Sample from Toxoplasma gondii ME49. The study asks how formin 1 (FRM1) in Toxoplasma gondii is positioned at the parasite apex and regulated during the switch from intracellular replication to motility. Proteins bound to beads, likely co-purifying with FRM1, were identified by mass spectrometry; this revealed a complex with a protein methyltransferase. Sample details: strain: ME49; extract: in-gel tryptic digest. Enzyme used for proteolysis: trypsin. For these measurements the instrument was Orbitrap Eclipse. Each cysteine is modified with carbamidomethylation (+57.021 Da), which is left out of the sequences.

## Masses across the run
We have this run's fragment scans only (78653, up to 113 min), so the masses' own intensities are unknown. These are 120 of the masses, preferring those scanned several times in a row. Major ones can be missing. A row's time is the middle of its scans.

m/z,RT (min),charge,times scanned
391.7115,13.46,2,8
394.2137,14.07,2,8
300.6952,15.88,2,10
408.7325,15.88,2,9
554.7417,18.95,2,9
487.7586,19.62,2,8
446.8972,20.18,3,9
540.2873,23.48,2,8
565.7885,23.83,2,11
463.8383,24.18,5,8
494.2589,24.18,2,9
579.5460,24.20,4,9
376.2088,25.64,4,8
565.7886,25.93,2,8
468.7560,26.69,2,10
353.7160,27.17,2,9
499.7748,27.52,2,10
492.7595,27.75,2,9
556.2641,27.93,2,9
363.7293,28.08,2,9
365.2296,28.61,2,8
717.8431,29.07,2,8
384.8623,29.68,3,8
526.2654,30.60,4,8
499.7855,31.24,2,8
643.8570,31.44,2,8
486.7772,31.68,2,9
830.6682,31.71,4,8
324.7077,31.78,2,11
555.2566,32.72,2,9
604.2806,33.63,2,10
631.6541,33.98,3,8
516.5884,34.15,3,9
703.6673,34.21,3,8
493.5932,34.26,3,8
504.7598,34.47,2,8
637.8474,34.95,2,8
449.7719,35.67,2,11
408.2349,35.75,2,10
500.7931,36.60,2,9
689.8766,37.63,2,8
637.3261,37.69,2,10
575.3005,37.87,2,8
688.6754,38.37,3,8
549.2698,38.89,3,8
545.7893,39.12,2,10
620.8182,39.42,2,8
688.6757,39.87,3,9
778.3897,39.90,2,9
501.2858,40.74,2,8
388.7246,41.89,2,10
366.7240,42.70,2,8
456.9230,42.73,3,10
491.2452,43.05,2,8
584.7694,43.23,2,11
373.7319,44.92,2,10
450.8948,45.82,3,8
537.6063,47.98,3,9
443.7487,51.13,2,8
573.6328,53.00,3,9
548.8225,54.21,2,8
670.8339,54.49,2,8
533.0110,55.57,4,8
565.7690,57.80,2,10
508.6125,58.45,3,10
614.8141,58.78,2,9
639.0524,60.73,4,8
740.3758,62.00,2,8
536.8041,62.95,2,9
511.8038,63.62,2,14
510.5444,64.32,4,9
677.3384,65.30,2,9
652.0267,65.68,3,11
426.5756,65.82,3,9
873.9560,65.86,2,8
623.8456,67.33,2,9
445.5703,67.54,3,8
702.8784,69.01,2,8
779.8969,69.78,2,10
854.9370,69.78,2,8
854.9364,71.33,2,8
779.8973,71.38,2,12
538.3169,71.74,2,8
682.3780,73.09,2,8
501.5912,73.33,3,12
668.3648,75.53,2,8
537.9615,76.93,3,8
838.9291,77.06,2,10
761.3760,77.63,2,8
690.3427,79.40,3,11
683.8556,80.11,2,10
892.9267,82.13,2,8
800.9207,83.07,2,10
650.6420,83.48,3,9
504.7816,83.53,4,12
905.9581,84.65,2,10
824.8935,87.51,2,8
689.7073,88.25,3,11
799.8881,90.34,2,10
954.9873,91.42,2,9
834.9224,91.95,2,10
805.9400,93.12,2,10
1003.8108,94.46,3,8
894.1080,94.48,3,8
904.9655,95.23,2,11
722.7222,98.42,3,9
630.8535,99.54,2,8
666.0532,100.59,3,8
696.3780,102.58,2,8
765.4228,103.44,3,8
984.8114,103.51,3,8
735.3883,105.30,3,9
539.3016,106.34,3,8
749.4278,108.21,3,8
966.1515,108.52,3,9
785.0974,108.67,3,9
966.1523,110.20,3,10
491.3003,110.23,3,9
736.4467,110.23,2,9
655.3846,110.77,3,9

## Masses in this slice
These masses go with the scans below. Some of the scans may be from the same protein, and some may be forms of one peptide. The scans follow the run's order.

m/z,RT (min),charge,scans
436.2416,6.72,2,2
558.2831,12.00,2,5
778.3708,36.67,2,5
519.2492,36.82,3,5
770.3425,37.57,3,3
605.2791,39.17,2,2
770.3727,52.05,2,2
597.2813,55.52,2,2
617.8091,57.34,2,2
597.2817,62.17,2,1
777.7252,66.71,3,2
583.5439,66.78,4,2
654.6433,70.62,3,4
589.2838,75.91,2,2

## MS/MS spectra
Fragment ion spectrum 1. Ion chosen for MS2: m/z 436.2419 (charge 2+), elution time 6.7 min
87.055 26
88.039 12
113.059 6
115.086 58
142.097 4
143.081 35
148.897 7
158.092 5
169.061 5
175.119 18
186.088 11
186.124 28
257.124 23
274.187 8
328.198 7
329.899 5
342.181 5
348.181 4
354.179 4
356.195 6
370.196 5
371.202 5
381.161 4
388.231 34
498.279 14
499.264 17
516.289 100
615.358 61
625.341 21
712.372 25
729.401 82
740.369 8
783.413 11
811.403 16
Call: AANVQNVR (prob. 0.99)
Fragment matches: 87.055 [N immonium] | 115.086 [a2] | 143.081 [b2] | 158.092 [y1-NH3] | 175.119 [y1] | 186.088 [internal-AN] | 257.124 [b3] | 274.187 [y2] | 328.198 [a4] | 356.195 [b4] | 371.202 [y3-NH3] | 388.231 [y3] | 498.279 [y4-H2O] | 499.264 [y4-NH3] | 516.289 [y4] | 615.358 [y5] | 712.372 [y6-NH3] | 729.401 [y6] | 783.413 [y7-NH3]

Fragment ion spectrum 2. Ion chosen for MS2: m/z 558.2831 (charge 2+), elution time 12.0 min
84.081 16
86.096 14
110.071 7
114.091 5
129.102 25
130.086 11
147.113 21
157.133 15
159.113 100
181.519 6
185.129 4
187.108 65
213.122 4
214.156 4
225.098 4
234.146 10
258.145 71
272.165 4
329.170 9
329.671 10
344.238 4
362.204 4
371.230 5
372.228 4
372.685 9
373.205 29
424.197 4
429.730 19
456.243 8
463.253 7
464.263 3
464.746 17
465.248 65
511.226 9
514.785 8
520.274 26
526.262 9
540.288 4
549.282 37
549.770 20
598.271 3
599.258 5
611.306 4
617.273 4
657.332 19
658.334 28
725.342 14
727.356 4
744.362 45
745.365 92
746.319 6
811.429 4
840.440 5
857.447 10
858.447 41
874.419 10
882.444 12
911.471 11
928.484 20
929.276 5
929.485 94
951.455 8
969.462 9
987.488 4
Call: QLKEEDPEK (prob. 0.99)
Fragment matches: 84.081 [K-NH3 immonium] | 86.096 [L/I immonium] | 129.102 [y1-H2O] | 130.086 [y1-NH3] | 147.113 [y1] | 214.156 [a2] | 258.145 [y2-H2O] | 373.205 [y3] | 549.282 [precursor-H2O(2+)] | 549.770 [precursor-NH3(2+)] | 599.258 [y5-H2O] | 611.306 [b5-NH3] | 617.273 [y5] | 725.342 [b6-H2O] | 746.319 [y6] | 874.419 [y7] | 951.455 [b8-H2O] | 969.462 [b8] | 987.488 [y8]
Probable co-eluting peptide: SVAISHGTGASK (2+), giving 187.108 [b2] | 234.146 [y2] | 362.204 [y4] | 371.230 [b4] | 463.253 [y5] | 520.274 [y6] | 657.332 [y7] | 744.362 [y8] | 857.447 [y9] | 928.484 [y10]

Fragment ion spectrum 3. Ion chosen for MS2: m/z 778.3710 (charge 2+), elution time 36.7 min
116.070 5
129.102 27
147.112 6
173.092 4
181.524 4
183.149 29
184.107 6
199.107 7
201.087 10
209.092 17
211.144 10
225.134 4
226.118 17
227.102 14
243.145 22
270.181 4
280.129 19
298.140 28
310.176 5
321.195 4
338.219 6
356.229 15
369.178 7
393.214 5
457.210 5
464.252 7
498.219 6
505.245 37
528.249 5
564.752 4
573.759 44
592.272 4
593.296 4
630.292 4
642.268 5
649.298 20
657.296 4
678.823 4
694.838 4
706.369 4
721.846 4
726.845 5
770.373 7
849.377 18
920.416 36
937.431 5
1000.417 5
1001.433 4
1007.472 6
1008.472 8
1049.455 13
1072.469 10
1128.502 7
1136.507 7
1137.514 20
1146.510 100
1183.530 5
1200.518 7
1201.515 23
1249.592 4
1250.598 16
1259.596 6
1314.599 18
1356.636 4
Call: NKIEADDIEAM(ox)YK (prob. 0.90)
Fragment matches: 129.102 [y1-H2O] | 147.112 [y1] | 225.134 [b2-H2O] | 226.118 [b2-NH3] | 243.145 [b2] | 310.176 [y2] | 338.219 [b3-H2O] | 356.229 [b3] | 393.214 [y3-CH4SO] | 457.210 [y3] | 464.252 [y4-CH4SO] | 528.249 [y4] | 593.296 [y5-CH4SO] | 657.296 [y5] | 770.373 [y6] | 1000.417 [y8] | 1007.472 [y9-CH4SO] | 1136.507 [y10-CH4SO] | 1200.518 [y10] | 1249.592 [y11-CH4SO]
Probable co-eluting peptide: EAPLPEAAEGSPCTK (2+), giving 201.087 [b2] | 298.140 [b3] | 505.245 [y4] | 592.272 [y5] | 649.298 [y6] | 849.377 [y8] | 920.416 [y9] | 1049.455 [y10] | 1146.510 [y11] | 1259.596 [y12] | 1356.636 [y13]

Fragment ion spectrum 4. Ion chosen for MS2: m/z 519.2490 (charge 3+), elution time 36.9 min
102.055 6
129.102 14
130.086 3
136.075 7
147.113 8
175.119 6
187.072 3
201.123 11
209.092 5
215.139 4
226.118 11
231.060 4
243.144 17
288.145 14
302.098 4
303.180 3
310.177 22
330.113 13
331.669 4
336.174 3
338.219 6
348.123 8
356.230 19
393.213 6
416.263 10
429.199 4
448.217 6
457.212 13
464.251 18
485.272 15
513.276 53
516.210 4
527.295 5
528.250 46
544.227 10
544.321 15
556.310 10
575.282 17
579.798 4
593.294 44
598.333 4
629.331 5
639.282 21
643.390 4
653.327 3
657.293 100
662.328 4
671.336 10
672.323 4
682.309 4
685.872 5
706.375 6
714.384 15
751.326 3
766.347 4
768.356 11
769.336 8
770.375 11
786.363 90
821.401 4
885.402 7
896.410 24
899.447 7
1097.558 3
Same neutral mass as scan 3, at another charge and at about the same time. The peaks in common include that scan's b2, b3, y1, y2, y3, y4, y5 and y6.
Call: NKIEADDIEAM(ox)YK (prob. 0.99)
Fragment matches: 102.055 [E immonium] | 129.102 [y1-H2O] | 130.086 [y1-NH3] | 136.075 [Y immonium] | 147.113 [y1] | 187.072 [internal-AD] | 226.118 [b2-NH3] | 231.060 [internal-DD] | 243.144 [b2] | 302.098 [internal-ADD] | 310.177 [y2] | 330.113 [internal-EAM(ox)-H2O] | 336.174 [b6(2+)] | 338.219 [b3-H2O] | 348.123 [internal-EAM(ox)] | 356.230 [b3] | 393.213 [y3-CH4SO] | 429.199 [internal-IEAD] | 457.212 [y3] | 464.251 [y4-CH4SO] | 485.272 [b4] | 528.250 [y4] | 556.310 [b5] | 593.294 [y5-CH4SO] | 639.282 [y5-H2O] | 653.327 [b6-H2O] | 657.293 [y5] | 671.336 [b6] | 706.375 [y6-CH4SO] | 768.356 [b7-H2O] | 769.336 [b7-NH3] | 770.375 [y6] | 786.363 [b7] | 821.401 [y7-CH4SO] | 885.402 [y7] | 899.447 [b8]

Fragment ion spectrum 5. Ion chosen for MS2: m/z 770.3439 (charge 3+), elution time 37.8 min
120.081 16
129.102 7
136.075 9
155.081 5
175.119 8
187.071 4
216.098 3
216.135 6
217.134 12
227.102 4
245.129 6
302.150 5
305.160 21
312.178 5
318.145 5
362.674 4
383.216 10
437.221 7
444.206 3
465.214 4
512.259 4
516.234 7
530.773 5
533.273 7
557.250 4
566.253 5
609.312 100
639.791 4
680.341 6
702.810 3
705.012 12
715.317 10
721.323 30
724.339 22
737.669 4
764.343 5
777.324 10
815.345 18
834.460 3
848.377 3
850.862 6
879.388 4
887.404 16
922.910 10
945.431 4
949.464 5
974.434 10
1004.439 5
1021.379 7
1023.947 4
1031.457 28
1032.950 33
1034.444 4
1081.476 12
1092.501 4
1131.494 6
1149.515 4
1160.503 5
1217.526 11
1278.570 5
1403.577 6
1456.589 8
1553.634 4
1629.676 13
Call: FPGYSKPEGEGEGSYDPEAHR (prob. 0.99)
Fragment matches: 120.081 [F immonium] | 136.075 [Y immonium] | 155.081 [internal-PG] | 175.119 [y1] | 187.071 [internal-EG] | 216.135 [internal-SK] | 217.134 [a2] | 227.102 [internal-PE] | 245.129 [b2] | 302.150 [b3] | 305.160 [y5(2+)] | 312.178 [y2] | 318.145 [internal-PGY] | 362.674 [y6(2+)] | 383.216 [y3] | 437.221 [a4] | 444.206 [y7(2+)] | 465.214 [b4] | 512.259 [y4] | 516.234 [y9(2+)] | 533.273 [internal-PGYSK] | 609.312 [y5] | 639.791 [b12(2+)] | 680.341 [b6] | 702.810 [b14-H2O(2+)] | 721.323 [y20(3+)] | 724.339 [y6] | 764.343 [precursor-H2O(3+)] | 815.345 [y15(2+)] | 850.862 [b16(2+)] | 879.388 [y16(2+)] | 887.404 [y7] | 922.910 [y17(2+)] | 974.434 [y8] | 1004.439 [y18(2+)] | 1023.947 [y19-H2O(2+)] | 1031.457 [y9] | 1032.950 [y19(2+)] | 1081.476 [y20(2+)] | 1092.501 [b10] | 1149.515 [b11] | 1160.503 [y10] | 1217.526 [y11] | 1278.570 [b12] | 1403.577 [y13] | 1629.676 [y15]

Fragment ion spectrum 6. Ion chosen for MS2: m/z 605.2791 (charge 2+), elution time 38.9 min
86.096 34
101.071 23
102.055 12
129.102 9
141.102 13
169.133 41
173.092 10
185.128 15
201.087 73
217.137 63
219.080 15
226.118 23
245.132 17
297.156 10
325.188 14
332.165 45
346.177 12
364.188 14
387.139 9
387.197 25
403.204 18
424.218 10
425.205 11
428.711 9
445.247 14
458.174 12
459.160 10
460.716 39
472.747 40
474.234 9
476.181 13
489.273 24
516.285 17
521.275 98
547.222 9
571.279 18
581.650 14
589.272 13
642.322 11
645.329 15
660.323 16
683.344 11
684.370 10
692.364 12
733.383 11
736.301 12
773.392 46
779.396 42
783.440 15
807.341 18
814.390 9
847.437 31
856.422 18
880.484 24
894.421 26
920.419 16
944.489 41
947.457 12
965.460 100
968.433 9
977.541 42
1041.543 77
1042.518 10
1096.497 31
Call: IAM(ox)IAEQM(ox)AEA (prob. 0.99)
Fragment matches: 86.096 [L/I immonium] | 101.071 [Q immonium] | 102.055 [E immonium] | 185.128 [b2] | 201.087 [y2-H2O] | 332.165 [b3] | 445.247 [b4] | 516.285 [b5] | 547.222 [y5-H2O] | 645.329 [b6] | 773.392 [b7] | 814.390 [y8-CH4SO] | 856.422 [b8-CH4SO] | 920.419 [b8]

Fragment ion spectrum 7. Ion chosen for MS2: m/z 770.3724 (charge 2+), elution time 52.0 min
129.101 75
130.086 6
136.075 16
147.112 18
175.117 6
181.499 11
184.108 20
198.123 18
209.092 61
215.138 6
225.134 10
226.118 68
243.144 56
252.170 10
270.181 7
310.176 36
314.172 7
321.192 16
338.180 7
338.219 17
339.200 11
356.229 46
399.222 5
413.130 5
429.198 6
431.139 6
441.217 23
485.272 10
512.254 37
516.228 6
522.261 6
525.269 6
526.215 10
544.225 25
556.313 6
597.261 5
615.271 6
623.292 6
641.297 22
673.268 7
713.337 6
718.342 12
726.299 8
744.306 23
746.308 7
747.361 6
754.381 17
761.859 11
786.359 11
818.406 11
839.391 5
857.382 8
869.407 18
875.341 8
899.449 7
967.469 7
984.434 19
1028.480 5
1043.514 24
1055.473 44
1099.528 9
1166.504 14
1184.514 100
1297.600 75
Relative to scan 4, the neutral mass is about 15.99 Da lighter. Recurring here: that scan's b2, b3, b4, b5, b7, b8, y1 and y2. Shifted by that mass: scan 4's y3 to 441.217, y4 to 512.254, y5 to 641.297, y6 to 754.381, y7 to 869.407.
Call: NKIEADDIEAMYK (prob. 0.99)
Fragment matches: 129.101 [y1-H2O] | 130.086 [y1-NH3] | 136.075 [Y immonium] | 147.112 [y1] | 225.134 [b2-H2O] | 226.118 [b2-NH3] | 243.144 [b2] | 310.176 [y2] | 314.172 [internal-IEA] | 338.219 [b3-H2O] | 339.200 [b3-NH3] | 356.229 [b3] | 429.198 [internal-IEAD] | 431.139 [internal-EADD] | 441.217 [y3] | 485.272 [b4] | 512.254 [y4] | 556.313 [b5] | 623.292 [y5-H2O] | 641.297 [y5] | 754.381 [y6] | 761.859 [precursor-NH3(2+)] | 786.359 [b7] | 869.407 [y7] | 899.449 [b8] | 984.434 [y8] | 1028.480 [b9] | 1055.473 [y9] | 1099.528 [b10] | 1166.504 [y10-H2O] | 1184.514 [y10] | 1297.600 [y11]

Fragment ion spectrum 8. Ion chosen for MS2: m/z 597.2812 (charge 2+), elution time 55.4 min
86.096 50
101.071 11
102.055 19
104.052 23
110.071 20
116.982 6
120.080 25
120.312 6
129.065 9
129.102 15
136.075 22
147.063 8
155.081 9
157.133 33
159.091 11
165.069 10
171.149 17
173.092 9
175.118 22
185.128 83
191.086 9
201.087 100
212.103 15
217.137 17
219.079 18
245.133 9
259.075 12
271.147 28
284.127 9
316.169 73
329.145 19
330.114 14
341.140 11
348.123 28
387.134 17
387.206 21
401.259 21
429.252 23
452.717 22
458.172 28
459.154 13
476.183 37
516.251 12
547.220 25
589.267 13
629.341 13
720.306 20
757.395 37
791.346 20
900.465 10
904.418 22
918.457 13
Relative to scan 6, this peptide measures about 16.00 Da lighter. The peaks in common include that scan's b2. Shifted by that mass: scan 6's b3 to 316.169, b4 to 429.252, b6 to 629.341, b7 to 757.395, b8 to 904.418.
Call: IAMIAEQM(ox)AEA (prob. 0.99)
Fragment matches: 86.096 [L/I immonium] | 101.071 [Q immonium] | 102.055 [E immonium] | 104.052 [M immonium] | 157.133 [a2] | 185.128 [b2] | 191.086 [internal-M(ox)A-CO] | 201.087 [y2-H2O] | 217.137 [internal-MI-CO] | 219.079 [internal-M(ox)A] | 245.133 [internal-MI] | 316.169 [b3] | 329.145 [internal-AEQ] | 330.114 [internal-M(ox)AE-H2O] | 348.123 [internal-M(ox)AE] | 387.206 [internal-AMIA] | 401.259 [a4] | 429.252 [b4] | 476.183 [internal-AEQM(ox)] | 547.220 [y5-H2O] | 629.341 [b6] | 757.395 [b7] | 904.418 [b8]

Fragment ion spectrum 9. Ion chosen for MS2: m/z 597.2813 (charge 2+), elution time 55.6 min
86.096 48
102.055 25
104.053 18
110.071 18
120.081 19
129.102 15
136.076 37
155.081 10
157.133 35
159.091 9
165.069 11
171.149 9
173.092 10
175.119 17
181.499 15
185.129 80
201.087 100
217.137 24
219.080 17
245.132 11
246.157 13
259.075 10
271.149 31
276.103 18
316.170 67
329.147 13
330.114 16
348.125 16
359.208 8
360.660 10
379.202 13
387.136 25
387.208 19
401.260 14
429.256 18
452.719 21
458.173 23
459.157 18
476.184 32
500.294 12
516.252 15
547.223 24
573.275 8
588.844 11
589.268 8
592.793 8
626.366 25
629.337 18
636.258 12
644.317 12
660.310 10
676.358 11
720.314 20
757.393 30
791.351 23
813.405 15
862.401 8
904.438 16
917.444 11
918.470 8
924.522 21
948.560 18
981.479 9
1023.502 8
The same precursor as scan 8 and at about the same time. Shared peaks include scan 8's b2, b3, b4, b6, b7 and b8.
Call: IAMIAEQM(ox)AEA (prob. 0.99)
Fragment matches: 86.096 [L/I immonium] | 102.055 [E immonium] | 104.053 [M immonium] | 157.133 [a2] | 185.129 [b2] | 201.087 [y2-H2O] | 316.170 [b3] | 329.147 [internal-AEQ] | 330.114 [internal-M(ox)AE-H2O] | 348.125 [internal-M(ox)AE] | 387.208 [internal-AMIA] | 401.260 [a4] | 429.256 [b4] | 476.184 [internal-AEQM(ox)] | 500.294 [b5] | 547.223 [y5-H2O] | 629.337 [b6] | 757.393 [b7] | 904.438 [b8]

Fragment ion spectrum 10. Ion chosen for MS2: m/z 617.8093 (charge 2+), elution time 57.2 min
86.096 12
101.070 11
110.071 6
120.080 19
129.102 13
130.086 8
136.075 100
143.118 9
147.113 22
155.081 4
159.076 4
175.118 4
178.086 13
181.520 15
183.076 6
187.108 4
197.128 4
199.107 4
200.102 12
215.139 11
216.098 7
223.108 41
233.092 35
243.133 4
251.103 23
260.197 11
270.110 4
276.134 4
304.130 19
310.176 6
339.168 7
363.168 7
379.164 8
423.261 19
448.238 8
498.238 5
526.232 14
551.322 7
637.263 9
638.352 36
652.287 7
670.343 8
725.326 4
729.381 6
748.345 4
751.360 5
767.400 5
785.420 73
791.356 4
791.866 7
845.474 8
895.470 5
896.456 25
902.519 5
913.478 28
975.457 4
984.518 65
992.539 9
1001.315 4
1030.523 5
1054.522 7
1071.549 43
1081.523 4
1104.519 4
Call: YSAQFSQYIK (prob. 0.99)
Fragment matches: 86.096 [L/I immonium] | 101.070 [Q immonium] | 120.080 [F immonium] | 129.102 [y1-H2O] | 130.086 [y1-NH3] | 136.075 [Y immonium] | 147.113 [y1] | 159.076 [internal-SA] | 200.102 [internal-AQ] | 216.098 [internal-SQ] | 223.108 [a2] | 233.092 [b2-H2O] | 251.103 [b2] | 260.197 [y2] | 276.134 [internal-QF] | 304.130 [b3-H2O] | 363.168 [internal-QFS] | 379.164 [internal-SQY] | 423.261 [y3] | 448.238 [y7-H2O(2+)] | 526.232 [internal-FSQY] | 551.322 [y4] | 638.352 [y5] | 785.420 [y6] | 895.470 [y7-H2O] | 896.456 [y7-NH3] | 913.478 [y7] | 984.518 [y8] | 1054.522 [y9-NH3] | 1071.549 [y9]

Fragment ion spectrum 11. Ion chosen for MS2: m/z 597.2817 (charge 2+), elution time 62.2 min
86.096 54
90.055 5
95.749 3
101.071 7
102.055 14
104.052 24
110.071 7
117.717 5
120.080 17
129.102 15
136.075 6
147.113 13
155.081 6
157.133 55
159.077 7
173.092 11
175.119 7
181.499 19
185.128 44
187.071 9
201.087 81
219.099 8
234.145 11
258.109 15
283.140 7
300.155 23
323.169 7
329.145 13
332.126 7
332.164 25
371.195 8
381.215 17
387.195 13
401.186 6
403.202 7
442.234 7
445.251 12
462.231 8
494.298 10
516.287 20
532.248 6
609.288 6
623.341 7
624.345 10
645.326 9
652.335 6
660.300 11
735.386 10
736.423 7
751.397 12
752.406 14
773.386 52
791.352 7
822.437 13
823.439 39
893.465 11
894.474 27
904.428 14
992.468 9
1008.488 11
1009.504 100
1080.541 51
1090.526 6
Compared with scan 6, this peptide measures about 15.99 Da lighter. The peaks in common include that scan's b2, b3, b4, b5, b6 and b7. Moved by the same mass: scan 6's b8 to 904.428.
Call: IAM(ox)IAEQMAEA (prob. 0.99)
Fragment matches: 86.096 [L/I immonium] | 90.055 [y1] | 101.071 [Q immonium] | 102.055 [E immonium] | 104.052 [M immonium] | 157.133 [a2] | 185.128 [b2] | 201.087 [y2-H2O] | 219.099 [y2] | 329.145 [internal-AEQ] | 332.126 [internal-MAE] | 332.164 [b3] | 403.202 [internal-AM(ox)IA] | 445.251 [b4] | 516.287 [b5] | 645.326 [b6] | 773.386 [b7] | 904.428 [b8]
Probable co-eluting peptide: LADAAQELFSK (2+), giving 147.113 [y1] | 234.145 [y2] | 300.155 [b3] | 371.195 [b4] | 381.215 [y3] | 494.298 [y4] | 623.341 [y5] | 751.397 [y6] | 822.437 [y7]

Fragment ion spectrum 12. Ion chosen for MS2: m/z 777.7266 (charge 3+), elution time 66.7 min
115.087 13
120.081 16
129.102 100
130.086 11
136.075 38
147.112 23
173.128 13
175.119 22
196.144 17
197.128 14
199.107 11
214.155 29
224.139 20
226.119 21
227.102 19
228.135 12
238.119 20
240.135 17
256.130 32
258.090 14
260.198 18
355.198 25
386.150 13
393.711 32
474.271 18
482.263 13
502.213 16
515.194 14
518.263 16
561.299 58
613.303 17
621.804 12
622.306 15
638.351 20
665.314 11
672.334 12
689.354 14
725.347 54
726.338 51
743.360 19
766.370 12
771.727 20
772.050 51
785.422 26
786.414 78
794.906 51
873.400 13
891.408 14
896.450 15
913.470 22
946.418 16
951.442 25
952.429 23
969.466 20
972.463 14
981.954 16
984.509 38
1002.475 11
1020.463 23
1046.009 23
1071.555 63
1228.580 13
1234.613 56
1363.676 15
Relative to scan 10, this peptide measures about 1096.55 Da heavier. The peaks in common include that scan's y1, y2, y5, y6, y7, y8 and y9.
Call: QLKEEDPEKYSAQFSQYIK (prob. 0.90)
Fragment matches: 120.081 [F immonium] | 129.102 [y1-H2O] | 130.086 [y1-NH3] | 136.075 [Y immonium] | 147.112 [y1] | 199.107 [internal-PE-CO] | 214.155 [a2] | 224.139 [b2-H2O] | 227.102 [internal-PE] | 260.198 [y2] | 355.198 [internal-PEK] | 482.263 [b4-NH3] | 502.213 [internal-KEED] | 518.263 [internal-PEKY] | 621.804 [b10-H2O(2+)] | 622.306 [b10-NH3(2+)] | 638.351 [y5] | 665.314 [b11-H2O(2+)] | 725.347 [b6-H2O] | 726.338 [b6-NH3] | 743.360 [b6] | 771.727 [precursor-H2O(3+)] | 772.050 [precursor-NH3(3+)] | 785.422 [y6] | 794.906 [y13(2+)] | 896.450 [y7-NH3] | 913.470 [y7] | 951.442 [b8-H2O] | 952.429 [b8-NH3] | 969.466 [b8] | 972.463 [y16-H2O(2+)] | 984.509 [y8] | 1071.555 [y9] | 1234.613 [y10]

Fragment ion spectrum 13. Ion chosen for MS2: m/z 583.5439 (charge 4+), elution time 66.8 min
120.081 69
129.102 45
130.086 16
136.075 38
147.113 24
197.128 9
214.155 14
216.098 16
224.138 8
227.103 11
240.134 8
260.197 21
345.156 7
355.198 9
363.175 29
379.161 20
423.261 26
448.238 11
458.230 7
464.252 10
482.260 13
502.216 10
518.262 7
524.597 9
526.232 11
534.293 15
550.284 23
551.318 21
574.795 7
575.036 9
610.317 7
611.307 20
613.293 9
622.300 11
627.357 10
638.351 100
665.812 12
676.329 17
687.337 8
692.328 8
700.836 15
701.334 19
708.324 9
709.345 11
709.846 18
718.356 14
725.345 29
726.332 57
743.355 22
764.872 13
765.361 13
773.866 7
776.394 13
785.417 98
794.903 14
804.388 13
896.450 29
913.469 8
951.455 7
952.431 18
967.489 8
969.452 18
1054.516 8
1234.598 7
The same neutral mass as scan 12, at another charge and at about the same time. Shared peaks include that scan's b8, y1, y2, y5, y6, y7, y10 and y13(2+).
Call: QLKEEDPEKYSAQFSQYIK (prob. 0.99)
Fragment matches: 120.081 [F immonium] | 129.102 [y1-H2O] | 130.086 [y1-NH3] | 136.075 [Y immonium] | 147.113 [y1] | 214.155 [a2] | 216.098 [internal-SQ] | 224.138 [b2-H2O] | 227.103 [internal-PE] | 260.197 [y2] | 355.198 [internal-PEK] | 363.175 [b6-H2O(2+)] | 379.161 [internal-SQY] | 423.261 [y3] | 448.238 [y7-H2O(2+)] | 482.260 [b4-NH3] | 502.216 [internal-KEED] | 518.262 [internal-PEKY] | 526.232 [internal-FSQY] | 534.293 [y4-NH3] | 551.318 [y4] | 610.317 [b5-H2O] | 611.307 [b5-NH3] | 622.300 [b10-NH3(2+)] | 638.351 [y5] | 665.812 [b11-NH3(2+)] | 676.329 [internal-PEKYSA] | 700.836 [b12-H2O(2+)] | 701.334 [b12-NH3(2+)] | 709.846 [b12(2+)] | 725.345 [b6-H2O] | 726.332 [b6-NH3] | 743.355 [b6] | 764.872 [b13-H2O(2+)] | 765.361 [b13-NH3(2+)] | 773.866 [b13(2+)] | 785.417 [y6] | 794.903 [y13(2+)] | 896.450 [y7-NH3] | 913.469 [y7] | 952.431 [b8-NH3] | 967.489 [y8-NH3] | 969.452 [b8] | 1054.516 [y9-NH3] | 1234.598 [y10]

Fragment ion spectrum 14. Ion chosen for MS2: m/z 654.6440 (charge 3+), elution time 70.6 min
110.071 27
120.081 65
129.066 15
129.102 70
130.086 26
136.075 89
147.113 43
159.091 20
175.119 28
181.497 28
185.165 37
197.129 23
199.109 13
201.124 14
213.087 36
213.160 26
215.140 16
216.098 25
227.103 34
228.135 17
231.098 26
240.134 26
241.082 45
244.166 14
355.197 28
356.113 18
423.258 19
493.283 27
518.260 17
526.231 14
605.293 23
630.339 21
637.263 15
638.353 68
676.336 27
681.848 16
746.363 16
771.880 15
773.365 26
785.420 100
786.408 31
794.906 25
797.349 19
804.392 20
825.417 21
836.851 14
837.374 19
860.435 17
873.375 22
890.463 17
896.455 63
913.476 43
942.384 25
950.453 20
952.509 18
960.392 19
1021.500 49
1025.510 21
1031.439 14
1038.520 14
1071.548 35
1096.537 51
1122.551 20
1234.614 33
Compared with scan 13, the neutral mass is about 369.24 Da lighter. Recurring here: that scan's y1, y3, y5, y6, y7, y10 and y13(2+).
Call: EEDPEKYSAQFSQYIK (prob. 0.99)
Fragment matches: 120.081 [F immonium] | 129.102 [y1-H2O] | 130.086 [y1-NH3] | 136.075 [Y immonium] | 147.113 [y1] | 199.109 [internal-PE-CO] | 213.087 [internal-DP] | 216.098 [internal-SQ] | 227.103 [internal-PE] | 231.098 [a2] | 241.082 [b2-H2O] | 355.197 [internal-PEK] | 356.113 [b3-H2O] | 423.258 [y3] | 518.260 [internal-PEKY] | 526.231 [internal-FSQY] | 605.293 [internal-PEKYS] | 638.353 [y5] | 681.848 [y11(2+)] | 785.420 [y6] | 794.906 [y13(2+)] | 873.375 [b7-H2O] | 896.455 [y7-NH3] | 913.476 [y7] | 960.392 [b8-H2O] | 1031.439 [b9-H2O] | 1071.548 [y9] | 1234.614 [y10]

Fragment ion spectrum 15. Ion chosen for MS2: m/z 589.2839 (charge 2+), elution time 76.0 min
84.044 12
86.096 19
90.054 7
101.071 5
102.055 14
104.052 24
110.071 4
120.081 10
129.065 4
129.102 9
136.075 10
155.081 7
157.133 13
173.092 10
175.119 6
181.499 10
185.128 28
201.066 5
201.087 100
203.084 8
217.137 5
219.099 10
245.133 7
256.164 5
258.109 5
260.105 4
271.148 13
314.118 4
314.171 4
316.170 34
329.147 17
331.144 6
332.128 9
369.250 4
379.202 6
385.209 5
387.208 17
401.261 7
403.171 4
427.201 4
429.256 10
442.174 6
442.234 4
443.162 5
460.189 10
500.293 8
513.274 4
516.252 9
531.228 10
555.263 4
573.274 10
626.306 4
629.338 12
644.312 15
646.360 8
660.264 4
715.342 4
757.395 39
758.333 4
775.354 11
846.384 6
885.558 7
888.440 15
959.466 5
Against scan 8, the neutral mass is about 15.99 Da lighter. Recurring here: that scan's b2, b3, b4, b6 and b7. Moved by the same mass: that scan's b8 to 888.440.
Call: IAMIAEQMAEA (prob. 0.99)
Fragment matches: 84.044 [E-H2O immonium] | 86.096 [L/I immonium] | 90.054 [y1] | 101.071 [Q immonium] | 102.055 [E immonium] | 104.052 [M immonium] | 157.133 [a2] | 185.128 [b2] | 201.087 [y2-H2O] | 203.084 [internal-AM] | 217.137 [internal-MI-CO] | 219.099 [y2] | 245.133 [internal-MI] | 258.109 [internal-EQ] | 314.118 [internal-MAE-H2O] | 314.171 [internal-IAE] | 316.170 [b3] | 329.147 [internal-AEQ] | 331.144 [internal-QMA] | 332.128 [internal-MAE] | 387.208 [internal-AMIA] | 401.261 [a4] | 403.171 [y4-H2O] | 429.256 [b4] | 442.234 [internal-IAEQ] | 460.189 [internal-AEQM] | 500.293 [b5] | 531.228 [y5-H2O] | 629.338 [b6] | 660.264 [y6-H2O] | 757.395 [b7] | 888.440 [b8] | 959.466 [b9]

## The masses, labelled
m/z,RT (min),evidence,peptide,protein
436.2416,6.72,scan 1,AANVQNVR,RPL5
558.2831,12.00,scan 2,QLKEEDPEK,RPL5
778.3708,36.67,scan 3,NKIEADDIEAM(ox)YK,RPL5
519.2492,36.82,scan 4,NKIEADDIEAM(ox)YK,RPL5
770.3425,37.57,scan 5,FPGYSKPEGEGEGSYDPEAHR,RPL5
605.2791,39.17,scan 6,IAM(ox)IAEQM(ox)AEA,RPL5
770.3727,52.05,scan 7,NKIEADDIEAMYK,RPL5
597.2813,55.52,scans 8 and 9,IAMIAEQM(ox)AEA,RPL5
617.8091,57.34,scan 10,YSAQFSQYIK,RPL5
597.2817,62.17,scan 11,IAM(ox)IAEQMAEA,RPL5
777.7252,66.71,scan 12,QLKEEDPEKYSAQFSQYIK,RPL5
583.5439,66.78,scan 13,QLKEEDPEKYSAQFSQYIK,RPL5
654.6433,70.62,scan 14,EEDPEKYSAQFSQYIK,RPL5
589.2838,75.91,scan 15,IAMIAEQMAEA,RPL5

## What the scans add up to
- Scans 1, 2, 3, 4, 5, 6, 7, 8, 9, 10, 11, 12, 13, 14 and 15: 8 peptides of Ribosomal protein RPL5 (RPL5, A0A125YYH8). These scans cover residues 179-199, 213-244, 262-269 and 300-310 of its 310 residues.